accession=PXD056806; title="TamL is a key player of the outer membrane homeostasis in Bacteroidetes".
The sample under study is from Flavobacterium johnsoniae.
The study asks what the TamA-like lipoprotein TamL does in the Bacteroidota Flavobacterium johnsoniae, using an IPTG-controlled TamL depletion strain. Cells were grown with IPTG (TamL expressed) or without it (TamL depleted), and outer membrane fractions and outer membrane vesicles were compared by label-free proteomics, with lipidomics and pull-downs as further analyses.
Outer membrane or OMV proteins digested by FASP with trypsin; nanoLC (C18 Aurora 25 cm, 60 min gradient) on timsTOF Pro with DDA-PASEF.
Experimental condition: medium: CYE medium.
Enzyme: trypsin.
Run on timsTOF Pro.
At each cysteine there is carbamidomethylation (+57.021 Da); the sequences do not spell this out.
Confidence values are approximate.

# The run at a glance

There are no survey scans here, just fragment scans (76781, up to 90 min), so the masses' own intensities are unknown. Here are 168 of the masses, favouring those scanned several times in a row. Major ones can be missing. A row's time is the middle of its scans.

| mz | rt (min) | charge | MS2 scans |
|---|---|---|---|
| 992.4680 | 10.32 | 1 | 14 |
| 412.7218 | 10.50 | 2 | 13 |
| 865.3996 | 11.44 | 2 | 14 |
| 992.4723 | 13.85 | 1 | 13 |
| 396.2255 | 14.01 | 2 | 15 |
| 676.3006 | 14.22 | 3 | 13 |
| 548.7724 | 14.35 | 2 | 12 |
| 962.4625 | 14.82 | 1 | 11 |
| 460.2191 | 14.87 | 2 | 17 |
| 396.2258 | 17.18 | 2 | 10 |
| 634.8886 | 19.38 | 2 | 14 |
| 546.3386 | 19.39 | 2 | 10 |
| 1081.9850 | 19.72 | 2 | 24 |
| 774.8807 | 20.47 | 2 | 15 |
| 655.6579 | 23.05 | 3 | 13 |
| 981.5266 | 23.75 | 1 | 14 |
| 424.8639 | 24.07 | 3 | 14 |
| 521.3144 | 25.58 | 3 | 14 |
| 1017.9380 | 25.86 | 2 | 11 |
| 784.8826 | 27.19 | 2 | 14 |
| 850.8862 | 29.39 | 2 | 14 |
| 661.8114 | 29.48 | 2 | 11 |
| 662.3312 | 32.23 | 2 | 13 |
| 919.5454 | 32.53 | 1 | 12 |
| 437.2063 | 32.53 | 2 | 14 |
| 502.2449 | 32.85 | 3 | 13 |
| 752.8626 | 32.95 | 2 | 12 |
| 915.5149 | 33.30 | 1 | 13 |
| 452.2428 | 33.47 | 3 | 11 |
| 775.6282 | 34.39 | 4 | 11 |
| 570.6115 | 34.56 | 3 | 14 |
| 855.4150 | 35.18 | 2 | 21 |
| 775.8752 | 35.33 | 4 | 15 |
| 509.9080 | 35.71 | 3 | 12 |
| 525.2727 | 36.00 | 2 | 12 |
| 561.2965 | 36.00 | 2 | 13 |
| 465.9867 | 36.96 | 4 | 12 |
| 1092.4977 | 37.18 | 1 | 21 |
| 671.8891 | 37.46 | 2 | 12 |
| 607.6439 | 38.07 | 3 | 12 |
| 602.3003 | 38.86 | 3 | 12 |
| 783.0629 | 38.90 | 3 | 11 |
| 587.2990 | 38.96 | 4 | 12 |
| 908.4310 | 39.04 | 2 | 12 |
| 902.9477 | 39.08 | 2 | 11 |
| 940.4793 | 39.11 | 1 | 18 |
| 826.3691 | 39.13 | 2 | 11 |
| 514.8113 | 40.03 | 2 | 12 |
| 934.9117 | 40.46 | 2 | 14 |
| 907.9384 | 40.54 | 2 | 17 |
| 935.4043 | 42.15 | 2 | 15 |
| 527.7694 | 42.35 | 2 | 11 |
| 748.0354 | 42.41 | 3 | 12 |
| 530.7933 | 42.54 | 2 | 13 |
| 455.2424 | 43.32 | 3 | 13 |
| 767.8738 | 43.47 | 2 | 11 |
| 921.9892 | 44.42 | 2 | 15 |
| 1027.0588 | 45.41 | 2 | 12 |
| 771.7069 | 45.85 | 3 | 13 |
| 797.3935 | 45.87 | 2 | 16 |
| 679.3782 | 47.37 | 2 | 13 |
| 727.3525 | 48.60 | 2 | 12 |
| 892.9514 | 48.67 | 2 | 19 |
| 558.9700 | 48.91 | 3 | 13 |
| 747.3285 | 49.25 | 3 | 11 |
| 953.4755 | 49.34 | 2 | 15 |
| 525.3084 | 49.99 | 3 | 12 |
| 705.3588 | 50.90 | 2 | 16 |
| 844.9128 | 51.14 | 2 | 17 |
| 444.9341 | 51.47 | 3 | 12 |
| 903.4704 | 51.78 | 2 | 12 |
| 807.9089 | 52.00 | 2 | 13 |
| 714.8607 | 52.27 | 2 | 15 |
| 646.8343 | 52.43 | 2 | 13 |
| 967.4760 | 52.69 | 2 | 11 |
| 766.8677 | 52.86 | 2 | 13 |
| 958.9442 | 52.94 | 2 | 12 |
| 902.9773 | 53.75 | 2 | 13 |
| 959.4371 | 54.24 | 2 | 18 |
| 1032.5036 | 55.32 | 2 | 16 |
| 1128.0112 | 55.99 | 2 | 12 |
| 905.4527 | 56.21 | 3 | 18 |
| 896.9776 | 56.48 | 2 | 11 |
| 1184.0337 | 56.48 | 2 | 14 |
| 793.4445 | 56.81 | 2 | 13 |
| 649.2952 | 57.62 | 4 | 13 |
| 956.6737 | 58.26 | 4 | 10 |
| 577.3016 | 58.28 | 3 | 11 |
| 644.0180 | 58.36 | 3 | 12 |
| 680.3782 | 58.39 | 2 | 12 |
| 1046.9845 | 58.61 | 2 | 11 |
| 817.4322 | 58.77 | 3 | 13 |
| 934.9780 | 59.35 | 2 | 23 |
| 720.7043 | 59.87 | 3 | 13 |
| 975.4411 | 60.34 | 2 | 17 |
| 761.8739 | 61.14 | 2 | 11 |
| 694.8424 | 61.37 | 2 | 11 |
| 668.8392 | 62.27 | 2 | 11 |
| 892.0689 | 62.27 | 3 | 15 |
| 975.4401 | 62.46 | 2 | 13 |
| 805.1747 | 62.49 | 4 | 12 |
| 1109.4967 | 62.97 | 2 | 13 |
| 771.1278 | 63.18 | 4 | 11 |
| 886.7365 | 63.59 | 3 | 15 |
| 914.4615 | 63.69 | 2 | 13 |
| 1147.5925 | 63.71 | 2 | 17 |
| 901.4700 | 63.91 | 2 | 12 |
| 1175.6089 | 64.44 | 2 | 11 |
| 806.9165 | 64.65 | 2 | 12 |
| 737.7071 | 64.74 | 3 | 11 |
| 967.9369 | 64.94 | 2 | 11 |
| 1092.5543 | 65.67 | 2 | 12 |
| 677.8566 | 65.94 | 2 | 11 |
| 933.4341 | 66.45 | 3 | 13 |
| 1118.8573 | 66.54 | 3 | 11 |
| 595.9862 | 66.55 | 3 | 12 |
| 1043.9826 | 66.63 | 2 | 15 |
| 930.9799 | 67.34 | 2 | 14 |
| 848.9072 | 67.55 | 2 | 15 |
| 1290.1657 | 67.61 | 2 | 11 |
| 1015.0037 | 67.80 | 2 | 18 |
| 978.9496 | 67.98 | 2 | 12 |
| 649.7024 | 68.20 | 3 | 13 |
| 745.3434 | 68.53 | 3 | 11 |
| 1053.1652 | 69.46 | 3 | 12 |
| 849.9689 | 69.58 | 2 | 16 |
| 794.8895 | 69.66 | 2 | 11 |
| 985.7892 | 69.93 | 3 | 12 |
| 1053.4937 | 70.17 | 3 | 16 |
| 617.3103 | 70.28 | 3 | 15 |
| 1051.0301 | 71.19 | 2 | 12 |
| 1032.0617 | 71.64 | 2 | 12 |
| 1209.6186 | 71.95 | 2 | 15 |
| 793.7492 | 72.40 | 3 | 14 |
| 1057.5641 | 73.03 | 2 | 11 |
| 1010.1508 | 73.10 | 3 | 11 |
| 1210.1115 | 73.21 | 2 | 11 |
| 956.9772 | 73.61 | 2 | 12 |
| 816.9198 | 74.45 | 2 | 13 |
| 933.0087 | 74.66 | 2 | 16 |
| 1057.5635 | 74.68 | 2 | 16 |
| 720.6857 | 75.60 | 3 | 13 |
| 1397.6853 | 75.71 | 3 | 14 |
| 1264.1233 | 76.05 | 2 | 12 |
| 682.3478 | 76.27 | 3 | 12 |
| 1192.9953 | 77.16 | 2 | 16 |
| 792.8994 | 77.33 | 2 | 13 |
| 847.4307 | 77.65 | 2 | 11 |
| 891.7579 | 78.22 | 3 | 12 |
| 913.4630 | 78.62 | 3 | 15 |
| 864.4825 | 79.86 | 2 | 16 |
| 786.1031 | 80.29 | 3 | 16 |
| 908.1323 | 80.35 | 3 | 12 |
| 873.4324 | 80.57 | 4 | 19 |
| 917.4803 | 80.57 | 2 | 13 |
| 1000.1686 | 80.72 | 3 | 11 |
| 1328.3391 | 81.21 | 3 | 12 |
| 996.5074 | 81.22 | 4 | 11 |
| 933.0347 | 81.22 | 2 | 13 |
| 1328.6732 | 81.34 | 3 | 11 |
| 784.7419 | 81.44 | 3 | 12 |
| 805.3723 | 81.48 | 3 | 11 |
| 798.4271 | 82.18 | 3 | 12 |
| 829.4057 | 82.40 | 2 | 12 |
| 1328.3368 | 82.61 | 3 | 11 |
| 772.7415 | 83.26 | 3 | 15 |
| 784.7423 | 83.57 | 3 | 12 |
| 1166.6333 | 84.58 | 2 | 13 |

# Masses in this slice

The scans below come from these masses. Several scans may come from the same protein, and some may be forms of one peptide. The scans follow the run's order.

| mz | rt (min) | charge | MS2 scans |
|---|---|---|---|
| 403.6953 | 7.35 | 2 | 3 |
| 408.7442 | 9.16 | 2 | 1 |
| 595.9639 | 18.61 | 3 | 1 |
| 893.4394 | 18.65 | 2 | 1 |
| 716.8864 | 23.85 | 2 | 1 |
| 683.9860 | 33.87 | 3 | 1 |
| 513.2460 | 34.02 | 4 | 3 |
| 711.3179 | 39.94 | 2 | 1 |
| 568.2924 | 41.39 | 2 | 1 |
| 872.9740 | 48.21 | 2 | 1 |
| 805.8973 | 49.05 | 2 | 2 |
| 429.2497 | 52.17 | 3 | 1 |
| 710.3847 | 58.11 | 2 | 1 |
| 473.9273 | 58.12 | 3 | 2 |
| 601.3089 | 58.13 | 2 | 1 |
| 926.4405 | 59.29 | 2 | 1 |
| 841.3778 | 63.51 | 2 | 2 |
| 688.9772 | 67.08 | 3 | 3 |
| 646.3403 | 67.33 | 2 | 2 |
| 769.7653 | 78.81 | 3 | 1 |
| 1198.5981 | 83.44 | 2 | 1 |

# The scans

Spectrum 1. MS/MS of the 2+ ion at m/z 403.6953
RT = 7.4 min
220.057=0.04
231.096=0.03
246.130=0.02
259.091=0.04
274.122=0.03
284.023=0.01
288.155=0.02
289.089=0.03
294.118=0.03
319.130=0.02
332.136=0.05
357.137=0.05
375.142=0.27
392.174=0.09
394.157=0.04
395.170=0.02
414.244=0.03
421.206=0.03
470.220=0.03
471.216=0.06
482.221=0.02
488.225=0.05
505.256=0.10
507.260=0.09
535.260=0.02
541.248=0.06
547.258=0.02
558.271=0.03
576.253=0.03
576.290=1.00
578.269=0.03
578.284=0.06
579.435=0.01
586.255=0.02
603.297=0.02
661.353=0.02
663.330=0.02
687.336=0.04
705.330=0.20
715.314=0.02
Peak identities:
mz,ion
231.096,b2
274.122,internal LC
375.142,y3-17
392.174,y3
488.225,y4-17
505.256,y4
576.290,y5
705.330,y6
Likeliest peptide: TEALCGR
Estimated confidence: high, 99%

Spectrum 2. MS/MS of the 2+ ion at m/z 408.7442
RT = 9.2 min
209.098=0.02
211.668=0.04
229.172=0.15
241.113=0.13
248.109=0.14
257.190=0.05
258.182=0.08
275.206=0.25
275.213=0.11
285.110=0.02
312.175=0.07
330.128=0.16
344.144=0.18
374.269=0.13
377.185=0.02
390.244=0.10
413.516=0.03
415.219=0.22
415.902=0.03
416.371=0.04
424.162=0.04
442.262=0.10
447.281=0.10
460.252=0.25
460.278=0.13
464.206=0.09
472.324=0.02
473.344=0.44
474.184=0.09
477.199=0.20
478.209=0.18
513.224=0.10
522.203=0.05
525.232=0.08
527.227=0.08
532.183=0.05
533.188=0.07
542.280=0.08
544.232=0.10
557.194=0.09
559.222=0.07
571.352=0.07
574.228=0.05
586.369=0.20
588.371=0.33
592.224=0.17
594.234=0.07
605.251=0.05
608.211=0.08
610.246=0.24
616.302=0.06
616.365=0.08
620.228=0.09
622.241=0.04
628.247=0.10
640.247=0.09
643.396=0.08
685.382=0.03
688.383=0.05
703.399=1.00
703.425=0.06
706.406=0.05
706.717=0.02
Peak identities:
mz,ion
258.182,y2-17
275.206,y2
330.128,internal DDV
344.144,b3
374.269,y3
442.262,internal DVVK
473.344,y4
542.280,b5
571.352,y5-17
588.371,y5
685.382,y6-18
703.399,y6
Likeliest peptide: LDDVVKK
Estimated confidence: high, 99%

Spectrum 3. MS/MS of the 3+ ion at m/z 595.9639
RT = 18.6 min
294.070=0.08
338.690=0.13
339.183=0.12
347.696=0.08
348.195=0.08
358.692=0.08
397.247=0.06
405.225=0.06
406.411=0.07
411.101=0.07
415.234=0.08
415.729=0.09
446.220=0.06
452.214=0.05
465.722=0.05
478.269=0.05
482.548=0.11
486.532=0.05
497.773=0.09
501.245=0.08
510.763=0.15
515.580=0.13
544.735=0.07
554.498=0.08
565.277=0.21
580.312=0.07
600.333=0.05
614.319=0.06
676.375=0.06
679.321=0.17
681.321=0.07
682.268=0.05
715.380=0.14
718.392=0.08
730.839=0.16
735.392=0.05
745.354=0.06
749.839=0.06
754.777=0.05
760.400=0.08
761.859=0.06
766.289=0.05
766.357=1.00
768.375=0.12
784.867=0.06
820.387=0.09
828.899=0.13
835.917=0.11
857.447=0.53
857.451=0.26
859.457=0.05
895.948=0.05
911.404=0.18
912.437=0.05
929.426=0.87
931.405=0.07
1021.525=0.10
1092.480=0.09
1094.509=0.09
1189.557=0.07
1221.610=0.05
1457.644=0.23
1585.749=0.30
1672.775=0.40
Peak identities:
mz,ion
338.690,b7-18^2
339.183,b7-17^2
347.696,b7^2
446.220,y4-18
510.763,b9^2
565.277,y5
580.312,b6-17
676.375,b7-18
679.321,y6
766.357,y7
784.867,y14-17^2
820.387,b15^2
857.451,b8
911.404,y8-18
929.426,y8
1092.480,y9
1189.557,y10
1221.610,b11
1457.644,y13
1585.749,y14
1672.775,y15
Likeliest peptide: ISKPGNPYYSNTDTTK
Estimated confidence: high, 99%

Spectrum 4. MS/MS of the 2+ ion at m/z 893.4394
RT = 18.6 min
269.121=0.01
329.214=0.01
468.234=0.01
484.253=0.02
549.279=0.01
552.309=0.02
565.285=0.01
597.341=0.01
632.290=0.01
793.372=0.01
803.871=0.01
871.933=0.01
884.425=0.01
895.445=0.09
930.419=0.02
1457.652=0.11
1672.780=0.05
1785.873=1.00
The same neutral mass as scan 3, in a different charge state and at about the same time. Recurring here: scan 3's y5, y13 and y15.
Peak identities:
mz,ion
329.214,b3
565.285,y5
597.341,b6
793.372,y14^2
884.425,parent-18^2
1457.652,y13
1672.780,y15
1785.873,parent
Likeliest peptide: ISKPGNPYYSNTDTTK
Estimated confidence: fairly high, 90%

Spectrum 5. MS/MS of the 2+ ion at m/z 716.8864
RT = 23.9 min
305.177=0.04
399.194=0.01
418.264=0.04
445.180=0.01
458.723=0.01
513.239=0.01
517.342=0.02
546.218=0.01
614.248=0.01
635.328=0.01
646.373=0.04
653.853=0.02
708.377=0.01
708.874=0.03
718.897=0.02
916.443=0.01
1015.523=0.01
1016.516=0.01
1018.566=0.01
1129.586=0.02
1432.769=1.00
Peak identities:
mz,ion
305.177,y3
399.194,b4-17
418.264,y4
458.723,b9^2
517.342,y5
635.328,b13-17^2
646.373,y6
708.377,parent-17^2
916.443,b9
1015.523,b10
1129.586,y11-17
1432.769,parent
Likeliest peptide: KTGESGNIEVISAK
Estimated confidence: fairly high, 90%

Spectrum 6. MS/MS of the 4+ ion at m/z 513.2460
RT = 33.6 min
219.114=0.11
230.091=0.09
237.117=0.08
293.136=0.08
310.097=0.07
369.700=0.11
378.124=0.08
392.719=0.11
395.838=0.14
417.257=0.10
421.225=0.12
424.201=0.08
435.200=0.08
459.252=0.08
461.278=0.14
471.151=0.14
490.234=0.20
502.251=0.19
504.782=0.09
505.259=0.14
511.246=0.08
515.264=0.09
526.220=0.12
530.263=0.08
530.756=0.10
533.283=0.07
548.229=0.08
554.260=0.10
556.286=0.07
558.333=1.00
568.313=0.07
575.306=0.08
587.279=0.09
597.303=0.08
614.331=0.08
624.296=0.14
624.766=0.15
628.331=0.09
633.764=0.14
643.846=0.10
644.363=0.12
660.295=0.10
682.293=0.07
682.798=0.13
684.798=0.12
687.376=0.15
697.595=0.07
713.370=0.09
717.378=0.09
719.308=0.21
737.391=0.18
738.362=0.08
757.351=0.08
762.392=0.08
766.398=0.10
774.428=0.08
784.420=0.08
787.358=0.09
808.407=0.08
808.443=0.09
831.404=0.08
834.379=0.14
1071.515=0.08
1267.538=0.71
Peak identities:
mz,ion
392.719,y7^2
421.225,y8^2
461.278,y4
490.234,b9^2
558.333,y5
624.766,b12-18^2
633.764,b12^2
682.293,b13^2
687.376,y6
719.308,b7
784.420,y7
1071.515,y10
Likeliest peptide: CGGHLGHIFDDGPEPTGKR
Estimated confidence: fairly high, 90%

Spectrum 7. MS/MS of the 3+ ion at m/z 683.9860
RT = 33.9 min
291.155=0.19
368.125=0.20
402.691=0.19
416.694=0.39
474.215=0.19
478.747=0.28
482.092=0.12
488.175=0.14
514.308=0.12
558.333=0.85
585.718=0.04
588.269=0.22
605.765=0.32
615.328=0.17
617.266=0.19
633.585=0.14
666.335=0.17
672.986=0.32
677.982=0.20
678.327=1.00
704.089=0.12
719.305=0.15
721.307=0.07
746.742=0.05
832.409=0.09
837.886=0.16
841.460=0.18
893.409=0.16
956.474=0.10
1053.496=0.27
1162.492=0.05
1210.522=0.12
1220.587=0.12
Peak identities:
mz,ion
416.694,b8^2
478.747,y9^2
558.333,y5
666.335,y12^2
677.982,parent-18^3
678.327,parent-17^3
719.305,b7
841.460,y8
956.474,y9
1053.496,y10-18
Likeliest peptide: CGGHLGHIFDDGPEPTGKR
Estimated confidence: fairly high, 90%

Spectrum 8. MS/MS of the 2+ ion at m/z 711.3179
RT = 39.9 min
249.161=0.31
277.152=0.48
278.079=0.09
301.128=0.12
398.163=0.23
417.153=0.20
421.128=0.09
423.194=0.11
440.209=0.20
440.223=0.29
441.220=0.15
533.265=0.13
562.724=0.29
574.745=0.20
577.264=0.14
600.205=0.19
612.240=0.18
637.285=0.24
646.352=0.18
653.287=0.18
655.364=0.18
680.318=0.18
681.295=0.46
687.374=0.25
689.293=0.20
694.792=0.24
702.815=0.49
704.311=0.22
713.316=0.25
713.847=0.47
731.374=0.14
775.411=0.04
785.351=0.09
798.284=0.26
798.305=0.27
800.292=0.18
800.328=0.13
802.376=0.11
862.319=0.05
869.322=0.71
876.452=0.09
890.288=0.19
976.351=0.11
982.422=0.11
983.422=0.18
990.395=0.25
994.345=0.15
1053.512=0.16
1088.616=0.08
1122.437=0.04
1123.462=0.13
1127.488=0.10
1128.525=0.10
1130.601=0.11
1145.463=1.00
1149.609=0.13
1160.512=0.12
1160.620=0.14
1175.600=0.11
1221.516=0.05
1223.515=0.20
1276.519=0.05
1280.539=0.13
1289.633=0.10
Peak identities:
mz,ion
249.161,a2
277.152,b2
440.223,b3
798.284,y6
869.322,y7
982.422,y8
1145.463,y9
Likeliest peptide: IYYLASCDTCR
Estimated confidence: fairly high, 90%

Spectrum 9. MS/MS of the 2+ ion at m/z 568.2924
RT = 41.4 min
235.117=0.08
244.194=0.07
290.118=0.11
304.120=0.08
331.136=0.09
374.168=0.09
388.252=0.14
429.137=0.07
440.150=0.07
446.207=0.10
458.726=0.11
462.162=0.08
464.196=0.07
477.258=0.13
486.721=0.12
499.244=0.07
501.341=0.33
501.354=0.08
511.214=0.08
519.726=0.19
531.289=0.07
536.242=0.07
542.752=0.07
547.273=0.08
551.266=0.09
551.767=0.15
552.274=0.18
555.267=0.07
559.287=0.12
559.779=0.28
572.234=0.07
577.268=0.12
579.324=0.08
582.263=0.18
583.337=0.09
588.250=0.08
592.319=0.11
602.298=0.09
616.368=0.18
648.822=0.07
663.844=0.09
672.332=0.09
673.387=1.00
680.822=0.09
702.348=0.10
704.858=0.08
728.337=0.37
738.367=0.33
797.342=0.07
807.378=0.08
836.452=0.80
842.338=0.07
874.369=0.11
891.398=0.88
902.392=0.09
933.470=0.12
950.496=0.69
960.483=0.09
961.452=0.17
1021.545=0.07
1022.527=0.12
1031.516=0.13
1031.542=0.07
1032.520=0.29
Peak identities:
mz,ion
388.252,y4
501.341,y5
559.287,parent-18^2
559.779,parent-17^2
616.368,y6
673.387,y7
836.452,y8
933.470,y9-17
950.496,y9
Likeliest peptide: NANYGDLGALK
Estimated confidence: high, 99%

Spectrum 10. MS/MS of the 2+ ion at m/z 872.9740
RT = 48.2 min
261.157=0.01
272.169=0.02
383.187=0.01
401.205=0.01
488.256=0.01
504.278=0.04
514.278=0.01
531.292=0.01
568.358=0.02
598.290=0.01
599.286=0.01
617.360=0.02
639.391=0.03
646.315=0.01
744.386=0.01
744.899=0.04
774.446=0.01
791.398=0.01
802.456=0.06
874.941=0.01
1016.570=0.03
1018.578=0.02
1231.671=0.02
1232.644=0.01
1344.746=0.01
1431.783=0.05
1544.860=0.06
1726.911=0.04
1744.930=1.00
Peak identities:
mz,ion
261.157,y2
383.187,b4-18
401.205,b4
504.278,y4
514.278,b5
617.360,y5
791.398,b15-17^2
1016.570,y9
1231.671,y11
1344.746,y12
1431.783,y13
1544.860,y14
Likeliest peptide: AEISISQSQLALDKNK
Estimated confidence: high, 99%

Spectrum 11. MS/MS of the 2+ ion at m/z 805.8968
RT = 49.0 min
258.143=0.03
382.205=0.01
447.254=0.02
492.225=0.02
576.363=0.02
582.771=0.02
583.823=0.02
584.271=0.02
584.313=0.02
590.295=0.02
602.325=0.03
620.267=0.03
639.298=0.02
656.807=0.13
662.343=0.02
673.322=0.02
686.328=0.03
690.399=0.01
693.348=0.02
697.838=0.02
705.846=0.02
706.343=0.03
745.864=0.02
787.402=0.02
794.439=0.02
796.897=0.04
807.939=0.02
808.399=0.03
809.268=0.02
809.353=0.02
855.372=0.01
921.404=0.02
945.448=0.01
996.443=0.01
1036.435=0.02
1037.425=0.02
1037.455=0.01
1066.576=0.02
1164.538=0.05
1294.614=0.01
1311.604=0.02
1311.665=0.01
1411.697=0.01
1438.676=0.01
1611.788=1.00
Peak identities:
mz,ion
447.254,b4
492.225,y4
582.771,y10^2
705.846,y12^2
706.343,y12^2 iso1
787.402,b7-18
796.897,parent-18^2
921.404,y8
1036.435,y9
1164.538,y10
1311.604,y11
Likeliest peptide: SIVFKDDNSLGMER
Estimated confidence: fairly high, 90%

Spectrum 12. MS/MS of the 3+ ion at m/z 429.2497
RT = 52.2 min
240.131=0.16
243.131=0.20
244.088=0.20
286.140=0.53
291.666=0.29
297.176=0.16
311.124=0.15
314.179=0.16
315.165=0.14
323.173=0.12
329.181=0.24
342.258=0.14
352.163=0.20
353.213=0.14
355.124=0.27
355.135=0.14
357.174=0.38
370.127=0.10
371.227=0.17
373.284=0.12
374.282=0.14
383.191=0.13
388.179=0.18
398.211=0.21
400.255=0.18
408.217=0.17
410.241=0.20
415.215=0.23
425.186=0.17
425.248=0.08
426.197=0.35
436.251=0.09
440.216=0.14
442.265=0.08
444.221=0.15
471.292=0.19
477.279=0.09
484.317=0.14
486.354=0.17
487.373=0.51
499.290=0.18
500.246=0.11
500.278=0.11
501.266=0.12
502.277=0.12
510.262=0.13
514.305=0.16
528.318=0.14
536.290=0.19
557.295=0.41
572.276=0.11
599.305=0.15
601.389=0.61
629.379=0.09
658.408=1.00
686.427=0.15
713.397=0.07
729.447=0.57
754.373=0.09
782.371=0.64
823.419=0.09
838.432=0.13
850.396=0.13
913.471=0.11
Peak identities:
mz,ion
286.140,internal GDL
315.165,b3
357.174,internal AGDL
371.227,internal KEL
373.284,y3
410.241,b4-18
477.279,y9-18^2
557.295,b5
601.389,y5
658.408,y6
729.447,y7
782.371,b8-18
913.471,b9
Likeliest peptide: GKELEAGDLILK
Estimated confidence: fairly high, 90%

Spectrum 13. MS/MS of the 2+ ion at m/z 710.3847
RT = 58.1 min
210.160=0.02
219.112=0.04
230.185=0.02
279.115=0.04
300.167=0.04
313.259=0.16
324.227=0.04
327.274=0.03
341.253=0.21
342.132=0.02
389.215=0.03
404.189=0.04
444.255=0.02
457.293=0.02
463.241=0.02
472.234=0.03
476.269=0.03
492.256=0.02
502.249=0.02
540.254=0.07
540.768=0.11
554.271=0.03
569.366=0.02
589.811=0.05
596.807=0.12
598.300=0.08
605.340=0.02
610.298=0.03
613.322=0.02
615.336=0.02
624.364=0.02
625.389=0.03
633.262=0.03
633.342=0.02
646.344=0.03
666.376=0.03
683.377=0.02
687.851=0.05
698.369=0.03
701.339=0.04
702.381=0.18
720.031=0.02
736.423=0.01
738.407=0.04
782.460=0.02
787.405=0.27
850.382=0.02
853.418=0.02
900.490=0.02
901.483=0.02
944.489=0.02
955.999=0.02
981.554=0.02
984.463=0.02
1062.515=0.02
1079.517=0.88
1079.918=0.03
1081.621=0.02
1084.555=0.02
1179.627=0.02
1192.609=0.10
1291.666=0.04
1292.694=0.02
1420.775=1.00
Peak identities:
mz,ion
210.160,b2-18
313.259,a3
324.227,b3-17
341.253,b3
342.132,internal PED
476.269,y4
540.254,y9^2
596.807,y10^2
646.344,y11^2
738.407,y6
853.418,y7
1079.517,y9
1192.609,y10
1291.666,y11
Likeliest peptide: KVLPEDVYAVMR
Estimated confidence: high, 99%

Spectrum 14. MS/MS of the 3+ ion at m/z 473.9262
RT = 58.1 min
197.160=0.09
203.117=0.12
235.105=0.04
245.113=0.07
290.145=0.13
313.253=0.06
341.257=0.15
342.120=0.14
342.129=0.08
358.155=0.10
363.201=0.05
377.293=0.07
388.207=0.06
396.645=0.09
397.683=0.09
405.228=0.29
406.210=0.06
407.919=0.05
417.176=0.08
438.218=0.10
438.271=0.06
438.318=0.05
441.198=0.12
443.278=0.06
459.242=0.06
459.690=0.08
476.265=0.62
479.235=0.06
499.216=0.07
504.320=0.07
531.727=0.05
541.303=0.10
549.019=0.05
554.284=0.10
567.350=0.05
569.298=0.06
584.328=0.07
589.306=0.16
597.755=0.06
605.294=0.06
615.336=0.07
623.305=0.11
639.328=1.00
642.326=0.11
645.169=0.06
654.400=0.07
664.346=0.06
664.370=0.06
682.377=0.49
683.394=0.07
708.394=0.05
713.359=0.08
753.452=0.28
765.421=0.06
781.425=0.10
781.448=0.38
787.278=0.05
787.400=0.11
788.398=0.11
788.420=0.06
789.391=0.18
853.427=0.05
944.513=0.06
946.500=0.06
The same neutral mass as scan 13, in a different charge state and at about the same time. The peaks in common include that scan's b3, y4 and y7.
Peak identities:
mz,ion
203.117,y3^2
341.257,b3
342.129,internal PED
388.207,y3-17
405.228,y3
441.198,internal PEDV
459.242,y4-17
476.265,y4
567.350,b5
639.328,y5
664.370,b6-18
682.377,b6
753.452,a7
781.448,b7
853.427,y7
944.513,b8
Likeliest peptide: KVLPEDVYAVMR
Estimated confidence: high, 99%

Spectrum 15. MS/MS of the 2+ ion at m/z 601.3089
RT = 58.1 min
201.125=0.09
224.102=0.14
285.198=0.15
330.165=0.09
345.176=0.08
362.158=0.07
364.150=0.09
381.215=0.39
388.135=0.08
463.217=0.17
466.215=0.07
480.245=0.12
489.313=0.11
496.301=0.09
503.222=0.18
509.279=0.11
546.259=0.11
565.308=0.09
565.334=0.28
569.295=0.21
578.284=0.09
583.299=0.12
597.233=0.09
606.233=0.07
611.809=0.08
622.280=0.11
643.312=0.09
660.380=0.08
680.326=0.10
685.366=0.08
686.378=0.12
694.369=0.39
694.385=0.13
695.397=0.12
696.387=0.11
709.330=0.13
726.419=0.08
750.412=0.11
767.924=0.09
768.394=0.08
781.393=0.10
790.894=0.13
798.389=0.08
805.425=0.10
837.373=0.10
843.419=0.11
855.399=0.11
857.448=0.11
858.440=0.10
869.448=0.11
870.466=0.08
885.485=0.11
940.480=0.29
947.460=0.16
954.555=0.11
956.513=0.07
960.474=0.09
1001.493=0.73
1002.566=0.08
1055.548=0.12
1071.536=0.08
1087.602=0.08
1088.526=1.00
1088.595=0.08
Peak identities:
mz,ion
201.125,b2
345.176,b4
364.150,internal YEA
381.215,y3
565.334,y5
694.385,y6
857.448,y7
1001.493,y9
1088.526,y10
Likeliest peptide: LSGSYEALFSK
Estimated confidence: high, 99%

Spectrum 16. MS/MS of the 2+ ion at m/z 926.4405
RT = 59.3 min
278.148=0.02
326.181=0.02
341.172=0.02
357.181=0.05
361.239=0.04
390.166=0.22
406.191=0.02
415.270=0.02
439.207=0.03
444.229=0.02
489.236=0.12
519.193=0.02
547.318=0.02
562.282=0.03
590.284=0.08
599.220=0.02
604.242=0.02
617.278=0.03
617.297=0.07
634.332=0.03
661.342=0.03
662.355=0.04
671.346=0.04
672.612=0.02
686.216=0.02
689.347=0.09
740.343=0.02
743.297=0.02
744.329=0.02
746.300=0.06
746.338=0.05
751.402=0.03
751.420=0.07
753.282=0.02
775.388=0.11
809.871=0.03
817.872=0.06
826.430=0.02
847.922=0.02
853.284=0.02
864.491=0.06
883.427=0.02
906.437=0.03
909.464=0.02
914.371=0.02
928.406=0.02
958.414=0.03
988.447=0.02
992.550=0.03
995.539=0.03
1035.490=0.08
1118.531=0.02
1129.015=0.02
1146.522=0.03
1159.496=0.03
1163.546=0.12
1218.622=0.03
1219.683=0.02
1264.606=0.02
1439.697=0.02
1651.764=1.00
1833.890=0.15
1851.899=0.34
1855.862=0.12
Peak identities:
mz,ion
361.239,y3
390.166,internal PYE
489.236,internal PYEV
547.318,y5
590.284,b5
617.297,internal PYEVQ
661.342,y6
671.346,b6-18
689.347,b6
746.338,internal PYEVQE
775.388,y7
817.872,y14-17^2
906.437,y8
1035.490,y9
1146.522,y10-17
1163.546,y10
1651.764,y14
Likeliest peptide: SLPYEVQEMNNDATLK
Estimated confidence: high, 99%

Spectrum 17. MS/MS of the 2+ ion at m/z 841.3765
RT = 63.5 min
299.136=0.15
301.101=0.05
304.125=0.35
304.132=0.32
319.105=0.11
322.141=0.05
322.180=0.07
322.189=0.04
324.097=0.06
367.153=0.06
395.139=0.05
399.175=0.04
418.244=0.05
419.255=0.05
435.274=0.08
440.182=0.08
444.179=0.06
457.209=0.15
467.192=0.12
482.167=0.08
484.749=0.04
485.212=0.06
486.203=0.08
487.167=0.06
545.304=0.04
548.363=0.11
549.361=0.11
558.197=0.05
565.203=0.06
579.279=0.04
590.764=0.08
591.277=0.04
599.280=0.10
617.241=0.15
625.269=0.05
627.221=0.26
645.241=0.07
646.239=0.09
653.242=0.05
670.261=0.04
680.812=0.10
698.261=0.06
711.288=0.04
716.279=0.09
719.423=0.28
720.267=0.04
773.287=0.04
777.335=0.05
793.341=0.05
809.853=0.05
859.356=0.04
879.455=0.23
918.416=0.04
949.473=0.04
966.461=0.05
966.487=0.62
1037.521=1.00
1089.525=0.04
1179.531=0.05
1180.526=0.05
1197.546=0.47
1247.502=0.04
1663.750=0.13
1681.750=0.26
Peak identities:
mz,ion
304.132,b3-18
322.141,b3
322.189,y2
395.139,internal YCA
418.244,y3-17
435.274,y3
457.209,a4
467.192,b4-18
485.212,b4
487.167,internal YYC
548.363,y4
590.764,y10-17^2
599.280,y10^2
617.241,a5
627.221,b5-18
645.241,b5
680.812,y11^2
698.261,b6-18
716.279,b6
719.423,y6
879.455,y7
949.473,y8-17
966.487,y8
1037.521,y9
1179.531,y10-18
1180.526,y10-17
1197.546,y10
1247.502,b11
1681.750,parent
Likeliest peptide: GTYYCASCGNLLFR
Estimated confidence: high, 99%

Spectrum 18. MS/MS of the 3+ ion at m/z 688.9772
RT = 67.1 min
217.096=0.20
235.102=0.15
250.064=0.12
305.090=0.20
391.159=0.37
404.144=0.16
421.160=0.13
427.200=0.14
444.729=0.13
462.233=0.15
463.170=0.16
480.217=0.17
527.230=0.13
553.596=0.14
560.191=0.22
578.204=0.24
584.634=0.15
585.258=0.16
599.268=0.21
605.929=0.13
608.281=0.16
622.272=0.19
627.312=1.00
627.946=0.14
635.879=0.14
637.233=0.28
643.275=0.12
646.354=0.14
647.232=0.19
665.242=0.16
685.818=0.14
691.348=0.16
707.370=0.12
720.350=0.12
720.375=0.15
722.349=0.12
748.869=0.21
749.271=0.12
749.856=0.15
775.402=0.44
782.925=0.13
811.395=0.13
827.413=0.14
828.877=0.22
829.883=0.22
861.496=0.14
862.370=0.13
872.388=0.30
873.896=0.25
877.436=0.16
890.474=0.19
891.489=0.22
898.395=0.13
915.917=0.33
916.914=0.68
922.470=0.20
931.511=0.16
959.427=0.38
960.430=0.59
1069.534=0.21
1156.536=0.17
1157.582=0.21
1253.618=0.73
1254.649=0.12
Peak identities:
mz,ion
217.096,b2-18
305.090,internal SCG
391.159,b4-18
627.312,y10^2
646.354,y5
720.350,y11^2
748.869,y12^2
775.402,y6
828.877,y13^2
872.388,y14^2
915.917,y15^2
922.470,y7
959.427,y16^2
1069.534,y8
1253.618,y10
Likeliest peptide: FSSSCGWPSFFEQENKK
Estimated confidence: high, 99%

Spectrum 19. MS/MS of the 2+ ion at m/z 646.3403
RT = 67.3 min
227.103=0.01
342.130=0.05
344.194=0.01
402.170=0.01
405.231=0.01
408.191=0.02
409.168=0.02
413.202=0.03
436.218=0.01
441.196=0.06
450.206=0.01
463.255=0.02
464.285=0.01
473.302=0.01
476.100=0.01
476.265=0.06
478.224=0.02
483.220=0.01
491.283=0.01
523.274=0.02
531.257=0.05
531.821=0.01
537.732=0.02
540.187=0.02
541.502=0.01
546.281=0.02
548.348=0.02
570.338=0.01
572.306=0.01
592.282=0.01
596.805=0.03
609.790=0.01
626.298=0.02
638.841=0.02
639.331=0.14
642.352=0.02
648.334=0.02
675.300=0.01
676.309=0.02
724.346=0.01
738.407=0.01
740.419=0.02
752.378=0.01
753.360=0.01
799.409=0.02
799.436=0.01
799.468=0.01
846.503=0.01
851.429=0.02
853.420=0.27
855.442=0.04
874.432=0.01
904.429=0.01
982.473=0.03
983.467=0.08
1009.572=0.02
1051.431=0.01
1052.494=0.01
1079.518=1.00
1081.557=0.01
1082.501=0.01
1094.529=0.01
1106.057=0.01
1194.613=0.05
Against scan 13, this peptide measures about 128.09 Da lighter. Recurring here: that scan's y4, y6, y7, y9 and y10^2.
Peak identities:
mz,ion
227.103,internal PE
342.130,internal PED
405.231,y3
441.196,internal PEDV
476.265,y4
483.220,y8-17^2
531.257,y9-18^2
596.805,y10^2
639.331,y5
675.300,internal PEDVYA
738.407,y6
853.420,y7
982.473,y8
1079.518,y9
Likeliest peptide: VLPEDVYAVMR
Estimated confidence: high, 99%

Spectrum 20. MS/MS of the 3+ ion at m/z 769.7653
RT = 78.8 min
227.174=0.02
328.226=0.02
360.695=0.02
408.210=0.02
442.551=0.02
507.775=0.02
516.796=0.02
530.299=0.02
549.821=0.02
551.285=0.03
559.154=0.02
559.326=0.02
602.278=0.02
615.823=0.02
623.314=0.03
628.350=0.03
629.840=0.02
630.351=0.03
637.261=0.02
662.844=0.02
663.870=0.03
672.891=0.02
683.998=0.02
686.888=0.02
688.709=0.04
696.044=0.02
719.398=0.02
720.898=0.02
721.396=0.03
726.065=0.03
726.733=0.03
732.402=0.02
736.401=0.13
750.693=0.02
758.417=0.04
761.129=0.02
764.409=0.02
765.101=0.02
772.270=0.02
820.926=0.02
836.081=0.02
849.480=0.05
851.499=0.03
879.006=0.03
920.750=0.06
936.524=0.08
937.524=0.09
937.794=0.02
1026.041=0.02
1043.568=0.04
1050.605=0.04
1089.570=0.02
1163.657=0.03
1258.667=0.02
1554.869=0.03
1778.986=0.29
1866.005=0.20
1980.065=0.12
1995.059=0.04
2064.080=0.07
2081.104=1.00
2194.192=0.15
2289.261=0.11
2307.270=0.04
Peak identities: no assignments
Likeliest peptide: unidentified

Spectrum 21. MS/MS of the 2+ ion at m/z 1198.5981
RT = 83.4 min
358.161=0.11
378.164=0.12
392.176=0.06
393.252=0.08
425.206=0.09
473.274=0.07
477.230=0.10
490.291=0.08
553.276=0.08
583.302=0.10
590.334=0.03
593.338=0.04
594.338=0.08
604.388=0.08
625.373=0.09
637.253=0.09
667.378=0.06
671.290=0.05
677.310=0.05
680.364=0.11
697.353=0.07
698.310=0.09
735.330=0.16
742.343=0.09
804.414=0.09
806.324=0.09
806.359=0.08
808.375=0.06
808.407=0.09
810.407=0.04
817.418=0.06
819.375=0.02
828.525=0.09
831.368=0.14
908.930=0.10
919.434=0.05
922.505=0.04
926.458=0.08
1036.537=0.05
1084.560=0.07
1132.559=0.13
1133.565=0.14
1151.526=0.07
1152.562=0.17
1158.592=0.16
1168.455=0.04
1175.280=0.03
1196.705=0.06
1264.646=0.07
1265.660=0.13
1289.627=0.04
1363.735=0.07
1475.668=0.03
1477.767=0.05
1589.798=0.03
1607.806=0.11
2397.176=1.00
Peak identities:
mz,ion
358.161,internal VEE
378.164,b3
477.230,b4
593.338,y5
680.364,y6
735.330,b6
806.359,b7
808.407,y7
919.434,b8
1036.537,y9
1132.559,b10
1133.565,y10-18
1264.646,y11
1363.735,y12
1475.668,b13
1477.767,y13
Likeliest peptide: DVYVEEALNVLDDLQSPSYVK
Estimated confidence: high, 99%

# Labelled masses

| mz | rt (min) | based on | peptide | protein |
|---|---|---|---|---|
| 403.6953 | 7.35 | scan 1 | TEALCGR | peptide-methionine (R)-S-oxide reductase (A5FNB1) |
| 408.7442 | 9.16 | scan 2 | LDDVVKK | Carboxyl-terminal processing protease (A0A1M5GQG6) |
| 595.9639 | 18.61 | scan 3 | ISKPGNPYYSNTDTTK | peptide-methionine (R)-S-oxide reductase (A5FNB1) |
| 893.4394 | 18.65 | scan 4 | ISKPGNPYYSNTDTTK | peptide-methionine (R)-S-oxide reductase (A5FNB1) |
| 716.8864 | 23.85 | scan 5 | KTGESGNIEVISAK | Outer membrane protein TolC (A0A1M5MND3) |
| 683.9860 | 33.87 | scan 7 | CGGHLGHIFDDGPEPTGKR | peptide-methionine (R)-S-oxide reductase (A5FNB1) |
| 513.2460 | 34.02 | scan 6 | CGGHLGHIFDDGPEPTGKR | peptide-methionine (R)-S-oxide reductase (A5FNB1) |
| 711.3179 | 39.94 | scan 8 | IYYLASCDTCR | Arsenate reductase (A0A1M6P344) |
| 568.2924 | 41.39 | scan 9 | NANYGDLGALK | Carboxyl-terminal processing protease (A0A1M5GQG6) |
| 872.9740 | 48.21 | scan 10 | AEISISQSQLALDKNK | Outer membrane protein TolC (A0A1M5MND3) |
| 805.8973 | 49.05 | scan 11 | SIVFKDDNSLGMER | peptide-methionine (R)-S-oxide reductase (A5FNB1) |
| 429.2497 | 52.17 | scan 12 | GKELEAGDLILK | Carboxyl-terminal processing protease (A0A1M5GQG6) |
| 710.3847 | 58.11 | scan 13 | KVLPEDVYAVMR | peptide-methionine (R)-S-oxide reductase (A5FNB1) |
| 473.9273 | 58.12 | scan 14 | KVLPEDVYAVMR | peptide-methionine (R)-S-oxide reductase (A5FNB1) |
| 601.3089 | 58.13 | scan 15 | LSGSYEALFSK | Arsenate reductase (A0A1M6P344) |
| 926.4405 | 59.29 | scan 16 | SLPYEVQEMNNDATLK | Carboxyl-terminal processing protease (A0A1M5GQG6) |
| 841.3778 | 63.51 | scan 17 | GTYYCASCGNLLFR | peptide-methionine (R)-S-oxide reductase (A5FNB1) |
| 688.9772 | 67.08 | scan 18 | FSSSCGWPSFFEQENKK | peptide-methionine (R)-S-oxide reductase (A5FNB1) |
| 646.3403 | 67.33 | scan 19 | VLPEDVYAVMR | peptide-methionine (R)-S-oxide reductase (A5FNB1) |
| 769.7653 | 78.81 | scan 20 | not assigned | - |
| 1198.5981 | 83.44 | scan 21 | DVYVEEALNVLDDLQSPSYVK | Carboxyl-terminal processing protease (A0A1M5GQG6) |

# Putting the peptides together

- Scans 1, 3, 4, 6, 7, 11, 13, 14, 17, 18 and 19: 8 peptides of peptide-methionine (R)-S-oxide reductase (Fjoh_0270, A5FNB1). These scans cover residues 40-55, 65-76, 95-108 and 113-169 of its 184 residues.
- Scans 2, 9, 12, 16 and 21: 5 peptides of Carboxyl-terminal processing protease (SAMN05444388_101511, A0A1M5GQG6). These scans cover residues 295-306, 322-328, 521-531, 664-679 and 692-712 of its 727 residues.
- Scans 5 and 10: 2 peptides of Outer membrane protein TolC (SAMN05444388_104238, A0A1M5MND3). These scans cover residues 173-186 and 308-323 of its 412 residues.
- Scans 8 and 15: 2 peptides of Arsenate reductase (SAMN05444388_10974, A0A1M6P344). These scans cover residues 4-14 and 46-56 of its 115 residues.